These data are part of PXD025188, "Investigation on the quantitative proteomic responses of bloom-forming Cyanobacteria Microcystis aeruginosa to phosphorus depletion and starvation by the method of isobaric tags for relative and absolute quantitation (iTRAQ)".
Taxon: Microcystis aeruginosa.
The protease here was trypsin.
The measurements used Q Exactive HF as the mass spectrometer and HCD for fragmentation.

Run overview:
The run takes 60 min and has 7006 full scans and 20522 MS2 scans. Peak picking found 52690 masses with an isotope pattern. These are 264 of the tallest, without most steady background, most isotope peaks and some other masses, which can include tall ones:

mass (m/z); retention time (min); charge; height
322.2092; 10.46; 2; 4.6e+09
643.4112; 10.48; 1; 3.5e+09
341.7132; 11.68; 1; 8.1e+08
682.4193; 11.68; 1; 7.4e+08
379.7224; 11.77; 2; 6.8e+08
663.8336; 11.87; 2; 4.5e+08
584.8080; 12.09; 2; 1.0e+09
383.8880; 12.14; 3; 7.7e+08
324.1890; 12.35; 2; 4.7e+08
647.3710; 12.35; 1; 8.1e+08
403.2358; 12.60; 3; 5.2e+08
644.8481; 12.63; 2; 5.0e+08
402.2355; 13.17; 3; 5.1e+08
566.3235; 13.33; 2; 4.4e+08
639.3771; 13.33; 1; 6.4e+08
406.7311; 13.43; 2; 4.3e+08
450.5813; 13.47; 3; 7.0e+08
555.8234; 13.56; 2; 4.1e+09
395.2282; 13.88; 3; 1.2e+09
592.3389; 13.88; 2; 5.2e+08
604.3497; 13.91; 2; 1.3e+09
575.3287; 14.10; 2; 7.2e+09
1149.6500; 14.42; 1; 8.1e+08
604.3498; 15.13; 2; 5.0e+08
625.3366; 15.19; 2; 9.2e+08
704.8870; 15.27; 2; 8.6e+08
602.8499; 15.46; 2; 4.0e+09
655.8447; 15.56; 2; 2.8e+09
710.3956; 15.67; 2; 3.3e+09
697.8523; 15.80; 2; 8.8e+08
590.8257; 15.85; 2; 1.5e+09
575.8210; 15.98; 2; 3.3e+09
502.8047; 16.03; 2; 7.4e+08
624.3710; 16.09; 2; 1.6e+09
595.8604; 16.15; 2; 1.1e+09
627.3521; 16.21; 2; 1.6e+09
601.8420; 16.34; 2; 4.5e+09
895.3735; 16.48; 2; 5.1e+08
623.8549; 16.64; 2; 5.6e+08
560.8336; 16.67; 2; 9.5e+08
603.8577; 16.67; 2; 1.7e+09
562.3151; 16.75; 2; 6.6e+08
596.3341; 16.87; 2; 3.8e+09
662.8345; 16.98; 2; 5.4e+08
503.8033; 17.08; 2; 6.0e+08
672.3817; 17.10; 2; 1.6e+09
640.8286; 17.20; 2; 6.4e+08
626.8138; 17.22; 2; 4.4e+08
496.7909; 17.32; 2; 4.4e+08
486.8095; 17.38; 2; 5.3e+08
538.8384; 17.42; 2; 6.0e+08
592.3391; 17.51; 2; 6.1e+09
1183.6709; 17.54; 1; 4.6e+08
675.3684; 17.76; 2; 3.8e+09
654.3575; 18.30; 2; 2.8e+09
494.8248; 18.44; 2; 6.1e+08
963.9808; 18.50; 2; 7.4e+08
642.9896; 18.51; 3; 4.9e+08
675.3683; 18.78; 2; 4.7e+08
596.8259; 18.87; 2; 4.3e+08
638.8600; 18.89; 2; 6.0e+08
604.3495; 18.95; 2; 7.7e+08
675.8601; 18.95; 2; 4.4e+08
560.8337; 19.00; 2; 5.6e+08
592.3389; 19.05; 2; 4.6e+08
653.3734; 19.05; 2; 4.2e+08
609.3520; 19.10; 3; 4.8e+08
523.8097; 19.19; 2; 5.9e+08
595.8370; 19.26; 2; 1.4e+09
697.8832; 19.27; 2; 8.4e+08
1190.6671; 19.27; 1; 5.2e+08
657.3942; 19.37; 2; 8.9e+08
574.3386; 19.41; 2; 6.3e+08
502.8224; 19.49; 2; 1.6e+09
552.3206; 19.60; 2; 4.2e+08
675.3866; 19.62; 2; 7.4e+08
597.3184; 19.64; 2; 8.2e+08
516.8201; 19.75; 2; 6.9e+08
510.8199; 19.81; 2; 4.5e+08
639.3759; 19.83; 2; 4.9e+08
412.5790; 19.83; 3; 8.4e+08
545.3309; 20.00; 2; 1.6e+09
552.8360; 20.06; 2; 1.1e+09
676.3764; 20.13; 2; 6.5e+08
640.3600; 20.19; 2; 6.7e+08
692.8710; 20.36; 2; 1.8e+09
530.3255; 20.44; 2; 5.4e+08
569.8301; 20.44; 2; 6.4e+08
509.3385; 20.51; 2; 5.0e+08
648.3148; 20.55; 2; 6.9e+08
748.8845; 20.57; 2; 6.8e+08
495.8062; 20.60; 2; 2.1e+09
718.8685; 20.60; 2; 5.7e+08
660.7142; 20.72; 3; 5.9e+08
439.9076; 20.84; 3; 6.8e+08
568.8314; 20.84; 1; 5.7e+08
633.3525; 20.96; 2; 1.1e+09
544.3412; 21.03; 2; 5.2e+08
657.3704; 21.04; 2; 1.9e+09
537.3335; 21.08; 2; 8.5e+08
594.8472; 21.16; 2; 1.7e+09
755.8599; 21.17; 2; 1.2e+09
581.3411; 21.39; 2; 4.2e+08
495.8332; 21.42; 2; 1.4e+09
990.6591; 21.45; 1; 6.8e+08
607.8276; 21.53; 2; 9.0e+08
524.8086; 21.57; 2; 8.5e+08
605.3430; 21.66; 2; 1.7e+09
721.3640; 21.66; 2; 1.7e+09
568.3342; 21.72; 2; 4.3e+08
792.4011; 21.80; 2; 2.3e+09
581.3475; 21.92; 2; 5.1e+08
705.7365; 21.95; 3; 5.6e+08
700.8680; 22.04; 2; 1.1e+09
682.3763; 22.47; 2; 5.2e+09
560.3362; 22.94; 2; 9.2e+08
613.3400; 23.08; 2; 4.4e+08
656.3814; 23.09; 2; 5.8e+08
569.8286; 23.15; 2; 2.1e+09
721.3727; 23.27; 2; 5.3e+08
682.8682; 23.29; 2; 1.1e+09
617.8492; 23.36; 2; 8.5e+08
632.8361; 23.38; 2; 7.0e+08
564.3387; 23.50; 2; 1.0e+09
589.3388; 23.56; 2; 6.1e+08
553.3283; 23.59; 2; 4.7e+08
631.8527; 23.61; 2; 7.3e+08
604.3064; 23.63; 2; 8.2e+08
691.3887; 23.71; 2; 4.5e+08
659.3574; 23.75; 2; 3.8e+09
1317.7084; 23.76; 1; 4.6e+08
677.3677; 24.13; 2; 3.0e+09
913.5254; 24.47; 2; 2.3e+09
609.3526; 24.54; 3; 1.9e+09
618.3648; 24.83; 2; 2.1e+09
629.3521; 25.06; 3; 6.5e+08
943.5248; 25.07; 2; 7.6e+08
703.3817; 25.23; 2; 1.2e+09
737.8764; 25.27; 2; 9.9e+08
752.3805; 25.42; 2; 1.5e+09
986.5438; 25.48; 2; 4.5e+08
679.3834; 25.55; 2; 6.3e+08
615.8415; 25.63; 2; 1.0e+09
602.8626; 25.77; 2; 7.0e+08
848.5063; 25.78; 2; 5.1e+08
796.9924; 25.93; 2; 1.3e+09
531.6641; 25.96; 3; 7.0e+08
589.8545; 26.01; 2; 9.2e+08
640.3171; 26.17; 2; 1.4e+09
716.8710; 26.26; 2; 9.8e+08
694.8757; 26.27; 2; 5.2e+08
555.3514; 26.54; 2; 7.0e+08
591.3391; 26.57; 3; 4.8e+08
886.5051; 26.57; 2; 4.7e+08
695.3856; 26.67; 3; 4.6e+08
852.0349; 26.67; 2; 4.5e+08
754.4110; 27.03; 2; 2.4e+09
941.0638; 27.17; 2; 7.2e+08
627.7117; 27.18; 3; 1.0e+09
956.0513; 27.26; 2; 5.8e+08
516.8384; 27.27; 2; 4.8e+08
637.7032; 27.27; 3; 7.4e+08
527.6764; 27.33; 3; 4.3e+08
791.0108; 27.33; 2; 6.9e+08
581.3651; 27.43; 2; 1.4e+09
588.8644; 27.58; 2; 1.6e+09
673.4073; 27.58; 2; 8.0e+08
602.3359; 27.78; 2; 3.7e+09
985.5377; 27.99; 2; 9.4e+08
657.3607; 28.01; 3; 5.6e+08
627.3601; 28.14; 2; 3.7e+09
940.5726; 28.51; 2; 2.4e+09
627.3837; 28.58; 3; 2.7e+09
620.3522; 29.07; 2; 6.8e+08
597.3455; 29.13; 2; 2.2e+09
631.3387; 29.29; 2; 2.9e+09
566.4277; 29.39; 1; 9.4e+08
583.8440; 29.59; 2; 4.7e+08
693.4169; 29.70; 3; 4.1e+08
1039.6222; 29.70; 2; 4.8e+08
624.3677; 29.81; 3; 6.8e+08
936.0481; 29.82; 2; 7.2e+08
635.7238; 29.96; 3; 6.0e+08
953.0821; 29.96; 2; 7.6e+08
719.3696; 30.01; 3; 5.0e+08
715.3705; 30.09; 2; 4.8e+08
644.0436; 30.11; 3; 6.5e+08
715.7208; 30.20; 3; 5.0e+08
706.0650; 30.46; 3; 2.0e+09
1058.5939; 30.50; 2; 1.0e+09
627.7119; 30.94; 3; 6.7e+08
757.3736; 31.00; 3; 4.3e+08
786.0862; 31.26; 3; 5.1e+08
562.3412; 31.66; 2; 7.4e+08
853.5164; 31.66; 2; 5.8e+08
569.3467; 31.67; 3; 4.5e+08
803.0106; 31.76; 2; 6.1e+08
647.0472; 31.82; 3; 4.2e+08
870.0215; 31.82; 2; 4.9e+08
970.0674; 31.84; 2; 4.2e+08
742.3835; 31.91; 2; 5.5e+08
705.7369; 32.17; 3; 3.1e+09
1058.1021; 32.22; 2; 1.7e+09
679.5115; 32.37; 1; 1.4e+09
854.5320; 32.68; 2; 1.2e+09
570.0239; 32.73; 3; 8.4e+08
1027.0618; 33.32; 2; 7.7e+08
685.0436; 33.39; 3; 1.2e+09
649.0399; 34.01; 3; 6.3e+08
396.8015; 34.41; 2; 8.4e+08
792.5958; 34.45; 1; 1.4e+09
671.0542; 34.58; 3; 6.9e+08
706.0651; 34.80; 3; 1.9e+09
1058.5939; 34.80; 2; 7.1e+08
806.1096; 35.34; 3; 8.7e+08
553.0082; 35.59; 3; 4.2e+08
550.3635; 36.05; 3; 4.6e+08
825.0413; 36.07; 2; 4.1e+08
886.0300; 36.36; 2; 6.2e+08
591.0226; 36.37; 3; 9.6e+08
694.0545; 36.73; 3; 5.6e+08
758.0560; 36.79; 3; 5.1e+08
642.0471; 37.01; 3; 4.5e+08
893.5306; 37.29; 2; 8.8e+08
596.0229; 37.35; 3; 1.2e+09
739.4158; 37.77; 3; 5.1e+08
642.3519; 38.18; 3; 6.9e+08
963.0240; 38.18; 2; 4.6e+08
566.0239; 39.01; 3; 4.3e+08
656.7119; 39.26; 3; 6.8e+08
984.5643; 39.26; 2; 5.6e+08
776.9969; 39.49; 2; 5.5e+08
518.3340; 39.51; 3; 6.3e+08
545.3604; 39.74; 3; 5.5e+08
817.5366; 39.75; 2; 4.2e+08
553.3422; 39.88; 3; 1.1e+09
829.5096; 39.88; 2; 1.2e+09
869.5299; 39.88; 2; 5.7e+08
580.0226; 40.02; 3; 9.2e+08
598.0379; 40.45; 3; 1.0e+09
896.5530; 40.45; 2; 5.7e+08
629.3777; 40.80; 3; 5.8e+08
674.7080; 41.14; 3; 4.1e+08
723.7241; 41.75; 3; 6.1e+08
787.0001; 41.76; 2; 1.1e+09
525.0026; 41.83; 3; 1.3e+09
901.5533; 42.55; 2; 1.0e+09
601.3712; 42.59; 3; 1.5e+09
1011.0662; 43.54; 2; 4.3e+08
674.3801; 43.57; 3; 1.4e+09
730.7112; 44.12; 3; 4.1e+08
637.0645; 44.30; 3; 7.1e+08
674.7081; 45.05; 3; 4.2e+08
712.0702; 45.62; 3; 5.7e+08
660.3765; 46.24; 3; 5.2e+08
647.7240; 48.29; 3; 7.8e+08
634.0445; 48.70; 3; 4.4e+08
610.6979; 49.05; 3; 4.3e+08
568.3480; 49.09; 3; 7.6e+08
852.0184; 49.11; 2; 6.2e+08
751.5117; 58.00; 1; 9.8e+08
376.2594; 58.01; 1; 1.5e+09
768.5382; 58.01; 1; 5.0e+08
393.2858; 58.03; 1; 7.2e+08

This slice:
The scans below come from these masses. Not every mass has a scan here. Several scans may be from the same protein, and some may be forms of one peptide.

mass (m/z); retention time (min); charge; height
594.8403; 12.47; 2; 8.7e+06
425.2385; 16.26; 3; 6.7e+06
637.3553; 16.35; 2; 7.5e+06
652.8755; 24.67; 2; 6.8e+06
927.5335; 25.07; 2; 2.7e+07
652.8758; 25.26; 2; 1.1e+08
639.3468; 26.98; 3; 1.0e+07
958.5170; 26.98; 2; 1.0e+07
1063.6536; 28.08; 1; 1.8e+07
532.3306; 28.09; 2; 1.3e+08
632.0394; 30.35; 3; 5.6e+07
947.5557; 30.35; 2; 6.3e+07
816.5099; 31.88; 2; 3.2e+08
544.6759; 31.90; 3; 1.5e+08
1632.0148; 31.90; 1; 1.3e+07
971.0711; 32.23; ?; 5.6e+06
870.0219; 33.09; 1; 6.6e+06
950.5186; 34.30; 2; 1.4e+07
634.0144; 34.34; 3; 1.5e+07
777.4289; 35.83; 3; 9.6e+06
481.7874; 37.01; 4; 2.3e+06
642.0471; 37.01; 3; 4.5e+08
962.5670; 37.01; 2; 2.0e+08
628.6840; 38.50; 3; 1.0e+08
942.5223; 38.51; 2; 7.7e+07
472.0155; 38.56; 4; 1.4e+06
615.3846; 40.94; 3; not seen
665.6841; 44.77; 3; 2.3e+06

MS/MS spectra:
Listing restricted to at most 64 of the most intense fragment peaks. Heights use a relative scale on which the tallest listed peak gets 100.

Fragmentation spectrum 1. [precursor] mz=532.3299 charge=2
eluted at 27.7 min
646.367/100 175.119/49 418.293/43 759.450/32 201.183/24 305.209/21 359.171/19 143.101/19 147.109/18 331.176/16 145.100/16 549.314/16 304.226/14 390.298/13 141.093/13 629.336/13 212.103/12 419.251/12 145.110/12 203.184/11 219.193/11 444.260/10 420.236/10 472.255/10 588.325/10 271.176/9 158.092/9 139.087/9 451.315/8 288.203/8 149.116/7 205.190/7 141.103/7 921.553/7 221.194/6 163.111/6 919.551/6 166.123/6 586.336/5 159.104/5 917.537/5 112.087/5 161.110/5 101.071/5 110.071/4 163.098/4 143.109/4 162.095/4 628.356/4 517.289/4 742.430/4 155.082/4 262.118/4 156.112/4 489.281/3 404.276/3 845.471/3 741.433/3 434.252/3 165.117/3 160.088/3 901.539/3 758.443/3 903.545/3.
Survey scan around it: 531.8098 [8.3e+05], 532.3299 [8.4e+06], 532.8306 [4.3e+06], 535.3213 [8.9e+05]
Matched peaks: imm. R-NH3 (112.087), y1-NH3 (158.092), y1 (175.119), int. PGG (212.103), int. GGF (262.118), y2-NH3 (271.176), y2 (288.203), int. PGGF (359.171), a1 (390.298), b1 (418.293), int. PGGFL (472.255), y5 (549.314), y6-NH3 (629.336), y6 (646.367), b5-H2O (758.443)
ID: [+304.2054]-IPGGFLR
Match probability: 85%
Close rivals: other [15%]

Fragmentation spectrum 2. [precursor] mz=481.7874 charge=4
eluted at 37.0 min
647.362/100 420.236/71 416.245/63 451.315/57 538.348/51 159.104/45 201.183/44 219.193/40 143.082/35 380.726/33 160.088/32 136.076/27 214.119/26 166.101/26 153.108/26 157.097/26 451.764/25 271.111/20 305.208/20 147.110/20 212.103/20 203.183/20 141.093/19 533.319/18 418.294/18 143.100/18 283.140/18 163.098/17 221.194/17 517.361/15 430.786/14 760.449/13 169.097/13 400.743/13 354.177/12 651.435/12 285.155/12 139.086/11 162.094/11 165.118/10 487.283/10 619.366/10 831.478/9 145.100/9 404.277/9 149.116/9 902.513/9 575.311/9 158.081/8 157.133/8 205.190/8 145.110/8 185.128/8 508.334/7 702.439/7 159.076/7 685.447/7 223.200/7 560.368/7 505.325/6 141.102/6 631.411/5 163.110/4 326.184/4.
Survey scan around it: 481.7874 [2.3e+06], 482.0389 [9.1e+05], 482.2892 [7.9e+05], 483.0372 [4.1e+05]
Matched peaks: int. AAA (214.119), int. AAAA (285.155), intact tag (305.208), b1 (420.236), y1 (451.315), a2 (505.325), b2 (533.319), y2 (538.348), a3 (619.366), b3 (647.362), y3 (651.435), b4 (760.449), b5 (831.478), b6 (902.513)
ID: [+304.2054]-DINIAAAAASALSK[+304.2054]
Match probability: 99%

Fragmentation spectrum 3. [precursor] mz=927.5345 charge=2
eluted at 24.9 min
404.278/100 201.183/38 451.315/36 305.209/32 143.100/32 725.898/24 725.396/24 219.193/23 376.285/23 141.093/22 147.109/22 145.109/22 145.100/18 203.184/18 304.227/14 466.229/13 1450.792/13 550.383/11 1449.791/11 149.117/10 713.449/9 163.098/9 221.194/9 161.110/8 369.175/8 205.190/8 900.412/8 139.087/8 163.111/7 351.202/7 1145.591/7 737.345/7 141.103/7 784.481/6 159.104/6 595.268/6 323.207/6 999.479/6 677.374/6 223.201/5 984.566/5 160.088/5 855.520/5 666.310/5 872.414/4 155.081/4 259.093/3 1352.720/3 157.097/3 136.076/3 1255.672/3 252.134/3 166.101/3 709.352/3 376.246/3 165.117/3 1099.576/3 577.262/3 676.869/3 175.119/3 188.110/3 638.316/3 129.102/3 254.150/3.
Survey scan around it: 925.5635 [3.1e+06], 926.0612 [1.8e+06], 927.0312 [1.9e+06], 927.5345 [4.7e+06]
Matched peaks: imm. Y (136.076), int. PPG (252.134), int. PGV (254.150), intact tag (305.209), int. PPGV (351.202), int. PGVD (369.175), a1 (376.285), b1 (404.278), y1 (451.315), int. PPGVD (466.229), y2 (550.383), int. PPGVDE (595.268), y10++ (676.869), y10++ isotope (677.374), y3 (713.449), y11++ (725.396), y11++ isotope (725.898), y4 (784.481), y5 (855.520), y6 (984.566), y7 (1099.576), y9 (1255.672), y10 (1352.720), y11 (1449.791), y11 isotope (1450.792)
ID: [+304.2054]-VPPGVDEAAYVK[+304.2054] with an M+1 precursor
Match probability: 99%

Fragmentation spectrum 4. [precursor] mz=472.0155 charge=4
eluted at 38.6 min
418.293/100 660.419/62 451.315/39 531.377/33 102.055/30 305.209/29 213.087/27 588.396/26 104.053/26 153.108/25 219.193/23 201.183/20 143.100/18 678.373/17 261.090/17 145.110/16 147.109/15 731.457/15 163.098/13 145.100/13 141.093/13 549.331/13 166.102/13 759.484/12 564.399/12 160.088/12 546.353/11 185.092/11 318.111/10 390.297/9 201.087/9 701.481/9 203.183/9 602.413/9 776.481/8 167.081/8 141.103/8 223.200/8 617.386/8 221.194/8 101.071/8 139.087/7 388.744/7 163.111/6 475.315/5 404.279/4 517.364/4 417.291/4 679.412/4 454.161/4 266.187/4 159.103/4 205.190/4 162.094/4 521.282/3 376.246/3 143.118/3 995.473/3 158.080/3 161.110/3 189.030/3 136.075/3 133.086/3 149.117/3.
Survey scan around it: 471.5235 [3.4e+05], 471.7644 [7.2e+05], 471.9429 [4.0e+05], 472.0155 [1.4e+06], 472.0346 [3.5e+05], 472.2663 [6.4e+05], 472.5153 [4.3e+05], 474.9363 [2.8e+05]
Matched peaks: imm. E (102.055), imm. M (104.053), intact tag (305.209), int. MEG (318.111), y4++ (388.744), a1 (390.297), b1 (418.293), y1 (451.315), b2 (549.331), y2 (564.399), b3 (678.373), y3 (679.412), y4 (776.481), b6 (995.473)
ID: [+304.2054]-IMEMEGLPDLK[+304.2054] with an M+1 precursor
Match probability: 99%

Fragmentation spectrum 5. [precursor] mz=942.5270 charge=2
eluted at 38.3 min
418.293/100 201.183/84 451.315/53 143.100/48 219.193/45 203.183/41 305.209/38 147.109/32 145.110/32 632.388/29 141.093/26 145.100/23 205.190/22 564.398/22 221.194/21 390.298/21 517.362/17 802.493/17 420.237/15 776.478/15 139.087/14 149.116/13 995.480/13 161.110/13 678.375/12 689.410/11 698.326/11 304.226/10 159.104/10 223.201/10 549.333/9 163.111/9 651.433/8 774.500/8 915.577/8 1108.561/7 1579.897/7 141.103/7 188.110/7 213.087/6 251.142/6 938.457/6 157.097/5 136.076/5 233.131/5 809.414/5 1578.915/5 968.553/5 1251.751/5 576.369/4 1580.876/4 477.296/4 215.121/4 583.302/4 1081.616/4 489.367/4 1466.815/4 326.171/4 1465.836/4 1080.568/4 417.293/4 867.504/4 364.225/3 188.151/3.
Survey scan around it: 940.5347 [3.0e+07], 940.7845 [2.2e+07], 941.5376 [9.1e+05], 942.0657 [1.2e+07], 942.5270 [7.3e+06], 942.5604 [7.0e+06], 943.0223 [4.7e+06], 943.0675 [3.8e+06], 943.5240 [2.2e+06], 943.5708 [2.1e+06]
Matched peaks: intact tag (305.209), int. LPD (326.171), a1 (390.298), b1 (418.293), y1 (451.315), b2 (549.333), y2 (564.398), b3 (678.375), y4 (776.478), b4 (809.414), b5 (938.457), b6 (995.480), a7 (1080.568), b7 (1108.561)
ID: [+304.2054]-IMEMEGLPDLK[+304.2054]
Match probability: 99%

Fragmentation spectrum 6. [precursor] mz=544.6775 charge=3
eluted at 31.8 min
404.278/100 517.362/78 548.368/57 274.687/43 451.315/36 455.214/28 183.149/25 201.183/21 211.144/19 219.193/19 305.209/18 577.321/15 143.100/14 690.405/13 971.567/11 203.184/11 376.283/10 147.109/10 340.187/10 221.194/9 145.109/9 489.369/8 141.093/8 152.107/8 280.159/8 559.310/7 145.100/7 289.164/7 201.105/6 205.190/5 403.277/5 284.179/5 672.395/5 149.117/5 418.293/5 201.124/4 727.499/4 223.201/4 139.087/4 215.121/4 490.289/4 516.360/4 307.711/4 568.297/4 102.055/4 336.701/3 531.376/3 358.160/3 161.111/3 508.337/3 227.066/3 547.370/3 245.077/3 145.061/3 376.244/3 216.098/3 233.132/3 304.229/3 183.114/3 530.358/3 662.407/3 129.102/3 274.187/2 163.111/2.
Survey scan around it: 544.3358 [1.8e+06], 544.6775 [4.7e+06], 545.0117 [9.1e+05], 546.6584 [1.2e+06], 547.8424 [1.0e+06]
Matched peaks: imm. E (102.055), int. IP-CO (183.149), int. IP (211.144), int. ED-H2O (227.066), int. ED (245.077), y2++ (274.687), intact tag (305.209), int. PLE (340.187), int. LED (358.160), a1 (376.283), b1 (404.278), y1 (451.315), int. PLED (455.214), a2 (489.369), b2 (517.362), y2-H2O (530.358), y2 (548.368), int. PLEDL (568.297), b4 (727.499), b6 (971.567)
ID: [+304.2054]-VIPLEDLPK[+304.2054]
Match probability: 99%

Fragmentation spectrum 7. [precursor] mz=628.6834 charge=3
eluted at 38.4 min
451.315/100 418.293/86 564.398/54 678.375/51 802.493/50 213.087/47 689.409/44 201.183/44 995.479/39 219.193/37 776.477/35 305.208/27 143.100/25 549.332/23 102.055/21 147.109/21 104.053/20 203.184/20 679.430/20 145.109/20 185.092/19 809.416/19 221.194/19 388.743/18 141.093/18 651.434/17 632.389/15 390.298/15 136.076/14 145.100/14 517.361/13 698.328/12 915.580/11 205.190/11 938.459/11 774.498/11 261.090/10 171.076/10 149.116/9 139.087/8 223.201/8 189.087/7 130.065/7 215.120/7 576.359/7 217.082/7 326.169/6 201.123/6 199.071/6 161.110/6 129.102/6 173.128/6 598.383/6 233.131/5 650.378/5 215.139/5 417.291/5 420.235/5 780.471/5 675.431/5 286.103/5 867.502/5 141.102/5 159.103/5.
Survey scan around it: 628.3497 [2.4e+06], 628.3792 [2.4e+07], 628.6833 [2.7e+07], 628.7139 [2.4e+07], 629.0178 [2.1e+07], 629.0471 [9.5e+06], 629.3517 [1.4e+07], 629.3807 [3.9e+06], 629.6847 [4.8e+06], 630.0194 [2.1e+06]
Same neutral mass as scan 5, at another charge and at about the same time. Recurring here: that scan's b2, b3, b4, b5, b6, y1, y2 and y4.
Matched peaks: imm. E (102.055), imm. M (104.053), int. PD-CO (185.092), int. PD (213.087), int. ME (261.090), intact tag (305.208), int. LPD (326.169), y4++ (388.743), a1 (390.298), b1 (418.293), y1 (451.315), b2 (549.332), y2 (564.398), a3 (650.378), b3 (678.375), y3 (679.430), y4 (776.477), b4 (809.416), b5 (938.459), b6 (995.479)
ID: [+304.2054]-IMEMEGLPDLK[+304.2054]
Match probability: 99%

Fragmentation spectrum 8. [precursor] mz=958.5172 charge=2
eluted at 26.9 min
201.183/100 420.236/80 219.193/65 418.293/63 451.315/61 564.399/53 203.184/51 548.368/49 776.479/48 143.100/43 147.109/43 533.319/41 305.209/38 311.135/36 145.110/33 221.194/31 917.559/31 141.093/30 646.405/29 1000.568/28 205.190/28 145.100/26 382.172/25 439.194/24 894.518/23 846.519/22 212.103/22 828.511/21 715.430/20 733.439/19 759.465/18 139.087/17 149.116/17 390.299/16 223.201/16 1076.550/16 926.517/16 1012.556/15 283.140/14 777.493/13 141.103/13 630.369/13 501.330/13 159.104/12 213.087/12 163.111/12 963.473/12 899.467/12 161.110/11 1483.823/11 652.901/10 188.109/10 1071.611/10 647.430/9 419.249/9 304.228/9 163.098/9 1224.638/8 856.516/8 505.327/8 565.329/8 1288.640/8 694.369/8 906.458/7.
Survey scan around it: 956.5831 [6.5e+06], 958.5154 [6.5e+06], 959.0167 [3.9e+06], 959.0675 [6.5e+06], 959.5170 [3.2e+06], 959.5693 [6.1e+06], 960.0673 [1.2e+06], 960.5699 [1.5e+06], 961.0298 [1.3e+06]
Compared with scan 5, the neutral mass is about 31.98 Da heavier. Shared peaks include scan 5's b1, y1, y2 and y4.
Matched peaks: intact tag (305.209), a1 (390.299), b1 (418.293), y1 (451.315), b2-CH4SO (501.330), y2 (564.399), b2 (565.329), b3-CH4SO (630.369), b3 (694.369), y4 (776.479), prec-CH4SO++ (926.517), b6-CH4SO (963.473), b7-CH4SO (1076.550), b9-CH4SO (1288.640)
ID: [+304.2054]-IM[+15.9949]EM[+15.9949]EGLPDLK[+304.2054]
Match probability: 99%

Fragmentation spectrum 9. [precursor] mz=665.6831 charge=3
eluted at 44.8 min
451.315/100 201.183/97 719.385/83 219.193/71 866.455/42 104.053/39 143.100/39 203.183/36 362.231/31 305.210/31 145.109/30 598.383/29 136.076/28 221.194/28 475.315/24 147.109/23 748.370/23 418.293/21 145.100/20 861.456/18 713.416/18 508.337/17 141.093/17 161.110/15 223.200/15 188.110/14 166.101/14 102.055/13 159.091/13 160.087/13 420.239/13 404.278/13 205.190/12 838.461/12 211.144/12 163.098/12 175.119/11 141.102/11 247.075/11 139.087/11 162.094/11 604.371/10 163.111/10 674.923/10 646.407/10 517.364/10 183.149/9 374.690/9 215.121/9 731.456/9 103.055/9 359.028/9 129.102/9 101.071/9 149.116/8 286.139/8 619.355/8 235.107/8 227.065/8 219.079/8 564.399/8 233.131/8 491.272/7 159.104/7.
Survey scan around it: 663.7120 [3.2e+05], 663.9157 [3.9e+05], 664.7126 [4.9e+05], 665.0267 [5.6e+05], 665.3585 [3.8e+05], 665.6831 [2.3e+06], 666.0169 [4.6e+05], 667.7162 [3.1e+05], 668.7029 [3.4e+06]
Matched peaks: imm. E (102.055), imm. M (104.053), int. LGD (286.139), intact tag (305.210), b1 (362.231), y1 (451.315), b2 (475.315), y2 (598.383), y3 (713.416), b4 (719.385), a5 (838.461), b5 (866.455)
ID: [+304.2054]-GIEDFLGDMDFK[+304.2054]
Match probability: 99%

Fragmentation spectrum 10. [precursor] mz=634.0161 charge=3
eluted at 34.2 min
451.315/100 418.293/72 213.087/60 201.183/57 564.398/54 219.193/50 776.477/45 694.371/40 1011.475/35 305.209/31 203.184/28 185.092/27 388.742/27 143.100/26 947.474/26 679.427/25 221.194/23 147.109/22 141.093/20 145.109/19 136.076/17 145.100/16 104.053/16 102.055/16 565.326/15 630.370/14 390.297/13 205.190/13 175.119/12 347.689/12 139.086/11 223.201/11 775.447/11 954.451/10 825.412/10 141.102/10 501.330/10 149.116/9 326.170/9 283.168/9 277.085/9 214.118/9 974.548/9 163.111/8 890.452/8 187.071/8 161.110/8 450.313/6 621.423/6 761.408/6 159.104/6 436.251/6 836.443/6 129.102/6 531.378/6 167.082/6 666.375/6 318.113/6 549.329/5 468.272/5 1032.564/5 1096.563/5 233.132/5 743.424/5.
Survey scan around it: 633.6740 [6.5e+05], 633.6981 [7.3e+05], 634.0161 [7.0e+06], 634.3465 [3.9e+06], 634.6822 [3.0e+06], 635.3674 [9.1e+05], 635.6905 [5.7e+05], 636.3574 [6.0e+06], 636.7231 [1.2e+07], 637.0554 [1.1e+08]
Relative to scan 8, the neutral mass is about 15.99 Da lighter. Recurring here: scan 8's b1, b2, b3, y1, y2 and y4.
Matched peaks: imm. E (102.055), imm. M (104.053), intact tag (305.209), int. LPD (326.170), y4++ (388.742), a1 (390.297), b1 (418.293), y1 (451.315), b2-CH4SO (501.330), y2 (564.398), b2 (565.326), b3-CH4SO (630.370), a3 (666.375), y3 (679.427), b3 (694.371), b4-CH4SO (761.408), y4 (776.477), b4 (825.412), b5-CH4SO (890.452), b6-CH4SO (947.474), b5 (954.451), b6 (1011.475)
ID: [+304.2054]-IM[+15.9949]EMEGLPDLK[+304.2054]
Match probability: 99%

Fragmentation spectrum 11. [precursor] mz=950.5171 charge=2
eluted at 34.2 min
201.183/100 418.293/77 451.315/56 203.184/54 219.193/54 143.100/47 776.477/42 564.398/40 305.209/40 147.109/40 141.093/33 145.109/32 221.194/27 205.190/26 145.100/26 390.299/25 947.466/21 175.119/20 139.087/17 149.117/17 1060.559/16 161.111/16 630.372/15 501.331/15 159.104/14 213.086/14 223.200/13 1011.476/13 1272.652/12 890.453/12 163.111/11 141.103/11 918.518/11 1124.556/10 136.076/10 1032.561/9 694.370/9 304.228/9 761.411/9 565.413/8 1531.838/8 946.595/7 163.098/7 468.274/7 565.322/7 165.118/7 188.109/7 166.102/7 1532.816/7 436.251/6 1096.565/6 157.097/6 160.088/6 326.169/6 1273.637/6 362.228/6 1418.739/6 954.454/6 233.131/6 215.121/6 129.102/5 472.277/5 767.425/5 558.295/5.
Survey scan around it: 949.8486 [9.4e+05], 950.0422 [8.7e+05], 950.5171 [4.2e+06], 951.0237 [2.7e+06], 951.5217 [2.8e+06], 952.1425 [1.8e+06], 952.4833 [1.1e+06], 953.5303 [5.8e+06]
The same neutral mass as scan 10, in a different charge state and at about the same time. Shared peaks include that scan's b1, b2, b3, b5, b6, y1, y2 and y4.
Matched peaks: intact tag (305.209), int. LPD (326.169), a1 (390.299), b1 (418.293), y1 (451.315), b2-CH4SO (501.331), y2 (564.398), b2 (565.322), b3-CH4SO (630.372), b3 (694.370), b4-CH4SO (761.411), y4 (776.477), b5-CH4SO (890.453), prec-CH4SO++ (918.518), b5 (954.454), b6 (1011.476), b7-CH4SO (1060.559), a7 (1096.565), b7 (1124.556), y10-CH4SO (1418.739)
ID: [+304.2054]-IM[+15.9949]EMEGLPDLK[+304.2054]
Match probability: 98%

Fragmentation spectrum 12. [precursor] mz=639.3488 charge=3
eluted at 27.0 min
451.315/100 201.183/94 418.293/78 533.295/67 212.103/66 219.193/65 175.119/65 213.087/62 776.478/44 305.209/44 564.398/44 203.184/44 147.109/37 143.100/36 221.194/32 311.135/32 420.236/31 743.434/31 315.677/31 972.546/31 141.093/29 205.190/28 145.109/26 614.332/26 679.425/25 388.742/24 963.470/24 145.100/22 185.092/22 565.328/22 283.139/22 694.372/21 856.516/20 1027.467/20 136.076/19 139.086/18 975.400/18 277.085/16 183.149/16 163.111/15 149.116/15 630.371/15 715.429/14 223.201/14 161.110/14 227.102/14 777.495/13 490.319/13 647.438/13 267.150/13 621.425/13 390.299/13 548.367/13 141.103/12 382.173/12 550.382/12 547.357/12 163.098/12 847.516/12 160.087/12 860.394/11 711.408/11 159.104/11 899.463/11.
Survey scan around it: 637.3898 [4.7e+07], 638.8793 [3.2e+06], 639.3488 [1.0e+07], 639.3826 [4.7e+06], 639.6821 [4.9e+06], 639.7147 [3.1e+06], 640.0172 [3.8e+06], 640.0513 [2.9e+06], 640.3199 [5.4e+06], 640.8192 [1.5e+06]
Same neutral mass as scan 8, at another charge and at about the same time. Recurring here: that scan's b1, b2, b3, y1, y2 and y4.
Matched peaks: intact tag (305.209), y4++ (388.742), a1 (390.299), b1 (418.293), y1 (451.315), y2 (564.398), b2 (565.328), b3-CH4SO (630.371), y3 (679.425), b3 (694.372), y4 (776.478), b6-CH4SO (963.470), b6 (1027.467)
ID: [+304.2054]-IM[+15.9949]EM[+15.9949]EGLPDLK[+304.2054]
Match probability: 99%

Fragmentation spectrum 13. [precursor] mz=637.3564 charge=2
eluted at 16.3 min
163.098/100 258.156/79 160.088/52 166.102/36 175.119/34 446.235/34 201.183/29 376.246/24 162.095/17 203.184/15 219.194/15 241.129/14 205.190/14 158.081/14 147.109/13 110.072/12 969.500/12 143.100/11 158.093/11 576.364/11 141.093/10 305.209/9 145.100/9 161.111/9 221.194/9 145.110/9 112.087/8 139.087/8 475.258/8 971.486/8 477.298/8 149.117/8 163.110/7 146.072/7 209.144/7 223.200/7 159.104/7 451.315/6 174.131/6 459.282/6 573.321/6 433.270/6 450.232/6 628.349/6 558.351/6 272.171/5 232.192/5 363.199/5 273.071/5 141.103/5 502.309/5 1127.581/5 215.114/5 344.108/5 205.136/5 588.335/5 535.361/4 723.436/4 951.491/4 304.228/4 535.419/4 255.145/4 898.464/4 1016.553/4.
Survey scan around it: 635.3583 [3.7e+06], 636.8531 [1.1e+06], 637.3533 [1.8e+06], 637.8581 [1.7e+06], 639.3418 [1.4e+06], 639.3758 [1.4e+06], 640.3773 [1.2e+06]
Matched peaks: imm. R-NH3 (112.087), y1-NH3 (158.093), y1 (175.119), y2-H2O (258.156), y3 (363.199), b1 (376.246), y4-H2O (446.235), b2 (477.298), b3-H2O (558.351), b3 (576.364), prec-H2O++ (628.349), b4 (723.436), y8 (898.464)
ID: [+304.2054]-ATVFSTSTR
Match probability: 99%

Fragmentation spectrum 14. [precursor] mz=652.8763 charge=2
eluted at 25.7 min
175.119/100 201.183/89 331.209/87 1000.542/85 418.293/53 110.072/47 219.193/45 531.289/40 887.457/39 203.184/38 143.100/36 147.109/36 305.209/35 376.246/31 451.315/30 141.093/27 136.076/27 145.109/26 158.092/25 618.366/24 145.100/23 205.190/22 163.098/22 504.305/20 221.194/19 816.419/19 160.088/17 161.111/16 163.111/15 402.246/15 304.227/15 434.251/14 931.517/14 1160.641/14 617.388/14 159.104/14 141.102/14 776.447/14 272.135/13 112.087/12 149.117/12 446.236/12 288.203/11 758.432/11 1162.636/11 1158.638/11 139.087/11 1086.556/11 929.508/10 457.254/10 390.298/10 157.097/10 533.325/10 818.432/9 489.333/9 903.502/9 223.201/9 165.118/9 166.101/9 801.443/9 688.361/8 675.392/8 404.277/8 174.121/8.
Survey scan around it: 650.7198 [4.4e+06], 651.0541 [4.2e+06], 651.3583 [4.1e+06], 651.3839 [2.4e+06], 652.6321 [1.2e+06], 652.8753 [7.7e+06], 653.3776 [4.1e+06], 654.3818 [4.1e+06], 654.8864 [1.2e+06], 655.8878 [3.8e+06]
Matched peaks: imm. R-NH3 (112.087), y1-NH3 (158.092), y1 (175.119), y3 (331.209), b1 (376.246), y4 (446.236), b2 (504.305), b3 (617.388), y6 (688.361), y7 (801.443), y8 (929.508)
ID: [+304.2054]-AQIIEDGVR
Match probability: 99%

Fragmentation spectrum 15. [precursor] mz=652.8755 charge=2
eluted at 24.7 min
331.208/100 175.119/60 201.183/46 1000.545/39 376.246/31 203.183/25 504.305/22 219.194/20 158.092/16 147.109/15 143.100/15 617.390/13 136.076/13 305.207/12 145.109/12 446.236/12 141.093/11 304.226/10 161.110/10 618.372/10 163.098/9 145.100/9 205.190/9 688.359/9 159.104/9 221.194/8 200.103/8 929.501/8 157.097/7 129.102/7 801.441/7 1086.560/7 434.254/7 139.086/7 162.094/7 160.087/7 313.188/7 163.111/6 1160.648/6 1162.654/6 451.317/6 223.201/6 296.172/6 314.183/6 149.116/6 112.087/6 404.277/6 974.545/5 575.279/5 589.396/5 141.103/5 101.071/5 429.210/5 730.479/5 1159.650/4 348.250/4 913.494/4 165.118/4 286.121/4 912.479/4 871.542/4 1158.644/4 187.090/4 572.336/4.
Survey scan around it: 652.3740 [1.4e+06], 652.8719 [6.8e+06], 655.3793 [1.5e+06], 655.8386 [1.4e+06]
Same precursor as scan 14. The peaks in common include that scan's b2, b3, y1, y3, y4, y6, y7 and y8.
Matched peaks: imm. Q (101.071), imm. R-NH3 (112.087), int. GV-CO (129.102), int. GV (157.097), y1-NH3 (158.092), y1 (175.119), y3-NH3 (314.183), y3 (331.208), a1 (348.250), b1 (376.246), y4-NH3 (429.210), y4 (446.236), b2 (504.305), y5 (575.279), a3 (589.396), b3 (617.390), y6 (688.359), b4 (730.479), y7 (801.441), y8-NH3 (912.479), y8 (929.501), b6 (974.545)
ID: [+304.2054]-AQIIEDGVR
Match probability: 99%

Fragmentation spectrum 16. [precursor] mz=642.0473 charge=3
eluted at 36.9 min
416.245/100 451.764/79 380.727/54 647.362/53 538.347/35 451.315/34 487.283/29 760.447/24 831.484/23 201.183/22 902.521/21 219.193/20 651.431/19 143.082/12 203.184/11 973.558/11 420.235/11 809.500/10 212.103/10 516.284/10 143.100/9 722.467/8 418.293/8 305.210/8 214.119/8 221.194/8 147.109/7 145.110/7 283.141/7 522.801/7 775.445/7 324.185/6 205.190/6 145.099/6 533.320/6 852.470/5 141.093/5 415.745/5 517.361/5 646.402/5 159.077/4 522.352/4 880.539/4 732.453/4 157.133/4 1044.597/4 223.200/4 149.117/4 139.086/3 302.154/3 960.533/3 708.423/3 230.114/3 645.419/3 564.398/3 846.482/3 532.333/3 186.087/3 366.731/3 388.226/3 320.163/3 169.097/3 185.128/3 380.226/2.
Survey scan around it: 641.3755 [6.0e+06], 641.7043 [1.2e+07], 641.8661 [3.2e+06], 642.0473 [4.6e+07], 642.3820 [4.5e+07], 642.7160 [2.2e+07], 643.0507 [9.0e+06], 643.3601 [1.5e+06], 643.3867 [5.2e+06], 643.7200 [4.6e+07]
Same neutral mass as scan 2, at another charge and at about the same time. The peaks in common include scan 2's b2, b3, b4, b5, b6, y1, y2 and y3.
Matched peaks: int. AAS-H2O (212.103), int. AAA (214.119), int. AAS (230.114), intact tag (305.210), b1 (420.235), y1 (451.315), b2 (533.320), y2 (538.347), b3 (647.362), y3 (651.431), y4 (722.467), a4 (732.453), b4 (760.447), y5 (809.500), b5 (831.484), y6 (880.539), b6 (902.521), b7 (973.558), b8 (1044.597)
ID: [+304.2054]-DINIAAAAASALSK[+304.2054]
Match probability: 99%

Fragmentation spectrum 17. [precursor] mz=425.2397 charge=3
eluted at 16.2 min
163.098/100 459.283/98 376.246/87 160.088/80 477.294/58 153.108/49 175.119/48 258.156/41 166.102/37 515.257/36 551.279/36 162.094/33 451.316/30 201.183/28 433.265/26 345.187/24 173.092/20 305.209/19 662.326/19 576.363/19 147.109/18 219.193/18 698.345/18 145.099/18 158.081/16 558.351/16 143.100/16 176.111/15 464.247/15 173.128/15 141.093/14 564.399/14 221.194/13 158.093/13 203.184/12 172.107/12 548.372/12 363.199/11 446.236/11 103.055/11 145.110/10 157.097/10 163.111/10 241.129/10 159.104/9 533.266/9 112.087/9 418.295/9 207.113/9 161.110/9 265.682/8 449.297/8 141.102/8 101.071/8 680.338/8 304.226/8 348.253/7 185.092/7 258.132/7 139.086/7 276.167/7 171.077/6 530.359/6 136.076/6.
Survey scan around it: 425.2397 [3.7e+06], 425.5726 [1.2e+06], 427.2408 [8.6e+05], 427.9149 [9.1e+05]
Same neutral mass as scan 13, at another charge and at about the same time. Recurring here: that scan's b1, b2, b3, y1 and y3.
Matched peaks: imm. R-NH3 (112.087), y1-NH3 (158.093), y1 (175.119), y2-H2O (258.156), y2 (276.167), y3-H2O (345.187), a1 (348.253), y3 (363.199), b1 (376.246), y4-H2O (446.236), b2-H2O (459.283), y4 (464.247), b2 (477.294), y5-H2O (533.266), a3 (548.372), y5 (551.279), b3-H2O (558.351), b3 (576.363), y6-H2O (680.338), y6 (698.345)
ID: [+304.2054]-ATVFSTSTR
Match probability: 99%

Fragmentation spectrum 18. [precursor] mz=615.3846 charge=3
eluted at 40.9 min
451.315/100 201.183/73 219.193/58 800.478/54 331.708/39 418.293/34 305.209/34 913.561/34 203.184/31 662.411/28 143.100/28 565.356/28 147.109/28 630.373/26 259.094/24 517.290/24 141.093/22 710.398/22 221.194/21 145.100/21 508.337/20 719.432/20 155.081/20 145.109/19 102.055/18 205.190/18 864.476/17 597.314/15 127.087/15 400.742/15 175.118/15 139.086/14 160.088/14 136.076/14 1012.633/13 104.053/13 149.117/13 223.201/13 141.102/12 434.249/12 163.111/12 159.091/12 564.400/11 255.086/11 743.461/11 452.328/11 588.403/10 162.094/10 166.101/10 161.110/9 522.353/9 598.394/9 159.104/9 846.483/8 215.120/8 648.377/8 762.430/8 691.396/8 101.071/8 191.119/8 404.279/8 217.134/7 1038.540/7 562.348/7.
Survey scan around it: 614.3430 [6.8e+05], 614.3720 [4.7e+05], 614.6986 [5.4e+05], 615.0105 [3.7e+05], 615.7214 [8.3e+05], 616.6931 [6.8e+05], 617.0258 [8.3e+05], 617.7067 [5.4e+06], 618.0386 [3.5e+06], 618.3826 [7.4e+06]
Matched peaks: intact tag (305.209), y4++ (331.708), y1 (451.315), y2 (508.337), b2 (517.290), y3 (565.356), b3 (630.373), y4 (662.411), y5 (719.432), b4 (743.461), b5 (800.478), b6 (913.561), b7 (1012.633)
ID: [+304.2054]-PDLIGLVIGPGGK[+304.2054]
Match probability: 99%

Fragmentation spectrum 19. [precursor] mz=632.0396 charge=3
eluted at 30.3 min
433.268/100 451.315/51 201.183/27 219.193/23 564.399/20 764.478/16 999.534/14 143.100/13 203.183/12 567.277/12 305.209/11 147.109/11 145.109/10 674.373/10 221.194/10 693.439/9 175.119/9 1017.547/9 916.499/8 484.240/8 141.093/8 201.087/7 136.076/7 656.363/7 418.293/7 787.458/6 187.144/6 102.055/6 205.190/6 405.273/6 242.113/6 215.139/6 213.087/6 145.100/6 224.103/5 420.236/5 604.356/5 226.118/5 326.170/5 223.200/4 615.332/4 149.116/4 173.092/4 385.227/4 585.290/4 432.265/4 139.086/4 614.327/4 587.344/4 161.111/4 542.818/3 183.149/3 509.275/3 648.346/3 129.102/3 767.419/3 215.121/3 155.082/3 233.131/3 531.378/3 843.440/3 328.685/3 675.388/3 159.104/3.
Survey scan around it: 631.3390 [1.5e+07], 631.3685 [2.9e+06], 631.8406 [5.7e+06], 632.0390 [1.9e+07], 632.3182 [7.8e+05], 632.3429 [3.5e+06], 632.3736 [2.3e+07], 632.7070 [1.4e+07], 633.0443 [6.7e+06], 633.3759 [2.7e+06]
Matched peaks: imm. E (102.055), int. PG (155.082), int. AE-CO (173.092), int. TI-CO (187.144), int. AE (201.087), int. TI (215.139), int. PGS-H2O (224.103), int. PGS (242.113), intact tag (305.209), a1 (405.273), b1 (433.268), y1 (451.315), int. PGSLE (484.240), y2 (564.399), b3 (587.344), b4-H2O (656.363), b4 (674.373), y3 (693.439), y4 (764.478), b5 (787.458), b6 (916.499), b7-H2O (999.534), b7 (1017.547)
ID: [+304.2054]-QPGSLETIAELK[+304.2054]
Match probability: 99%

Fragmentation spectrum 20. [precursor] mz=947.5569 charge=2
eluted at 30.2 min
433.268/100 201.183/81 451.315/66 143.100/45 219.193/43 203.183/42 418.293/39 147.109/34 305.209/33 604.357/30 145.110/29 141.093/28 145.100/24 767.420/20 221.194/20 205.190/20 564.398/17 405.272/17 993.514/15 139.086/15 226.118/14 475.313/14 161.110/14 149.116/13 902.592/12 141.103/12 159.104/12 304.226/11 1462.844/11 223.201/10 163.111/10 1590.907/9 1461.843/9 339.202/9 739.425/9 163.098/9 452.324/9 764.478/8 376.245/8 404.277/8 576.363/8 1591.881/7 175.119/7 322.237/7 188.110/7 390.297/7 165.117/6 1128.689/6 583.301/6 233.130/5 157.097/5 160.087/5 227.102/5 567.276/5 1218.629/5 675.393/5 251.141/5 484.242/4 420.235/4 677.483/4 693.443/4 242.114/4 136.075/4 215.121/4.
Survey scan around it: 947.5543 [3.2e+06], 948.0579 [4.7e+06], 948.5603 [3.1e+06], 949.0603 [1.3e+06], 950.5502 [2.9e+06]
The same neutral mass as scan 19, at another charge and at about the same time. Recurring here: scan 19's b1, y1, y2, y3 and y4.
Matched peaks: int. PGS (242.114), intact tag (305.209), a1 (405.272), b1 (433.268), y1 (451.315), y2 (564.398), y3 (693.443), y4 (764.478), y11 (1461.843), y11 isotope (1462.844)
ID: [+304.2054]-QPGSLETIAELK[+304.2054]
Match probability: 90%

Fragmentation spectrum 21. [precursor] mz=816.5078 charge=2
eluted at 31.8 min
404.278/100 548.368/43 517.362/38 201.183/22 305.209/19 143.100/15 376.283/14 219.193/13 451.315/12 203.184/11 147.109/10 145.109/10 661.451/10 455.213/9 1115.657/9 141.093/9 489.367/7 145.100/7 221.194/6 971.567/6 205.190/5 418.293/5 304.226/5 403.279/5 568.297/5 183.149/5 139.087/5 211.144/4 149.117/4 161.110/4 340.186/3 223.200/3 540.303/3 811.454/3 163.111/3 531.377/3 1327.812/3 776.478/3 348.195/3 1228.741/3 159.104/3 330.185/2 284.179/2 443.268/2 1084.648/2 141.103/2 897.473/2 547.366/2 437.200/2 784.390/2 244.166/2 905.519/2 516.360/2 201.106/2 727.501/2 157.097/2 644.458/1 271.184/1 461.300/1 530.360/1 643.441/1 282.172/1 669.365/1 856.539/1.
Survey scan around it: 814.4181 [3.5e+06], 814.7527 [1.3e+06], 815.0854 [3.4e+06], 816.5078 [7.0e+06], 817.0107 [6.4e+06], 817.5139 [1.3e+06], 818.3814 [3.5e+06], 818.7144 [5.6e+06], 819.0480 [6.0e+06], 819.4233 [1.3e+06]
The same neutral mass as scan 6, at another charge and at about the same time. Shared peaks include that scan's b1, b2, b4, b6, y1 and y2.
Matched peaks: int. IP-CO (183.149), int. IP (211.144), intact tag (305.209), int. PLE (340.186), a1 (376.283), b1 (404.278), y1 (451.315), int. PLED (455.213), a2 (489.367), b2 (517.362), y2-H2O (530.360), y2 (548.368), int. PLEDL (568.297), y3-H2O (643.441), y3 (661.451), b4 (727.501), y4 (776.478), b5 (856.539), y5 (905.519), b6 (971.567), b7 (1084.648), y7 (1115.657), y8 (1228.741)
ID: [+304.2054]-VIPLEDLPK[+304.2054]
Match probability: 99%

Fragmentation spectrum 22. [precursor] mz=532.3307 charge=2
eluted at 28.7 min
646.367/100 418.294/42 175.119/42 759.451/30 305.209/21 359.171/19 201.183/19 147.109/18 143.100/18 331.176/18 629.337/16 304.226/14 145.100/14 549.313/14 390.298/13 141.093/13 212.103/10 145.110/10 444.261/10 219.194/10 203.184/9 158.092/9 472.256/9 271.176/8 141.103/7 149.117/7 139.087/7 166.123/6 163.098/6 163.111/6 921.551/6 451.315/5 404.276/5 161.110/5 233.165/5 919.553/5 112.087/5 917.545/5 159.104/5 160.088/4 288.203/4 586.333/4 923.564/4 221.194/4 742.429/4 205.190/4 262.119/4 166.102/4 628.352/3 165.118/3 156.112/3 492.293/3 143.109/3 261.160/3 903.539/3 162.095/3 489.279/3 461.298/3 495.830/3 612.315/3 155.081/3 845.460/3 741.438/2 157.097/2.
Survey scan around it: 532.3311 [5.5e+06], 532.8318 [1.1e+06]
Same precursor as scan 1. Shared peaks include scan 1's b1, y1, y2, y5 and y6.
Matched peaks: imm. R-NH3 (112.087), y1-NH3 (158.092), y1 (175.119), int. PGG (212.103), int. GGF (262.119), y2-NH3 (271.176), y2 (288.203), int. PGGF (359.171), a1 (390.298), b1 (418.294), int. PGGFL (472.256), y4 (492.293), y5 (549.313), y6-NH3 (629.337), y6 (646.367)
ID: [+304.2054]-IPGGFLR
Match probability: 98%

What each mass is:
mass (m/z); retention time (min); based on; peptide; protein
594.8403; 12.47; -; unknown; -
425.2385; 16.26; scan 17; [+304.2054]-ATVFSTSTR; Aconitate hydratase B (B0JK92)
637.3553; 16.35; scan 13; [+304.2054]-ATVFSTSTR; Aconitate hydratase B (B0JK92)
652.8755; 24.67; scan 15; [+304.2054]-AQIIEDGVR; pnp
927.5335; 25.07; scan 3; [+304.2054]-VPPGVDEAAYVK[+304.2054] with an M+1 precursor; Aconitate hydratase B (B0JK92)
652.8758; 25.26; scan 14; [+304.2054]-AQIIEDGVR; pnp
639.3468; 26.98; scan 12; [+304.2054]-IM[+15.9949]EM[+15.9949]EGLPDLK[+304.2054]; Aconitate hydratase B (B0JK92)
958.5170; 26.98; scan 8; [+304.2054]-IM[+15.9949]EM[+15.9949]EGLPDLK[+304.2054]; Aconitate hydratase B (B0JK92)
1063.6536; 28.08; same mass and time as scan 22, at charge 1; [+304.2054]-IPGGFLR; pnp
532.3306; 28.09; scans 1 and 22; [+304.2054]-IPGGFLR; pnp
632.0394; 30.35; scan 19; [+304.2054]-QPGSLETIAELK[+304.2054]; Aconitate hydratase B (B0JK92)
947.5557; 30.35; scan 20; [+304.2054]-QPGSLETIAELK[+304.2054]; Aconitate hydratase B (B0JK92)
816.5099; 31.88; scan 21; [+304.2054]-VIPLEDLPK[+304.2054]; Aconitate hydratase B (B0JK92)
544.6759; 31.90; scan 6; [+304.2054]-VIPLEDLPK[+304.2054]; Aconitate hydratase B (B0JK92)
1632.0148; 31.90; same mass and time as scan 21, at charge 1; [+304.2054]-VIPLEDLPK[+304.2054]; Aconitate hydratase B (B0JK92)
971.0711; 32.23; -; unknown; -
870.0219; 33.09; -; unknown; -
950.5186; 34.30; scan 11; [+304.2054]-IM[+15.9949]EMEGLPDLK[+304.2054]; Aconitate hydratase B (B0JK92)
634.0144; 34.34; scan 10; [+304.2054]-IM[+15.9949]EMEGLPDLK[+304.2054]; Aconitate hydratase B (B0JK92)
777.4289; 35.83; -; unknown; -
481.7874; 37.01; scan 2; [+304.2054]-DINIAAAAASALSK[+304.2054]; Aconitate hydratase B (B0JK92)
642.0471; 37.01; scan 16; [+304.2054]-DINIAAAAASALSK[+304.2054]; Aconitate hydratase B (B0JK92)
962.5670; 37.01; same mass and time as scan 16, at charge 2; [+304.2054]-DINIAAAAASALSK[+304.2054]; Aconitate hydratase B (B0JK92)
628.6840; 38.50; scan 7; [+304.2054]-IMEMEGLPDLK[+304.2054]; Aconitate hydratase B (B0JK92)
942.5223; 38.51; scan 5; [+304.2054]-IMEMEGLPDLK[+304.2054]; Aconitate hydratase B (B0JK92)
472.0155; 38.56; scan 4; [+304.2054]-IMEMEGLPDLK[+304.2054] with an M+1 precursor; Aconitate hydratase B (B0JK92)
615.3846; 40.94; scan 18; [+304.2054]-PDLIGLVIGPGGK[+304.2054]; pnp
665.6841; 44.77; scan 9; [+304.2054]-GIEDFLGDMDFK[+304.2054]; pnp

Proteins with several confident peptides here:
- Scans 1, 9, 14, 15, 18 and 22: 4 peptides of Polyribonucleotide nucleotidyltransferase (pnp, B0JYC3). These scans cover residues 71-77, 315-323, 493-504 and 572-584 of its 717 residues.
- Scans 2, 3, 4, 5, 6, 7, 8, 10, 11, 12, 13, 16, 17, 19, 20 and 21: 6 peptides of Aconitate hydratase B (MAE_61240, B0JK92). These scans cover residues 53-64, 110-123, 207-218, 568-578, 772-780 and 848-856 of its 869 residues.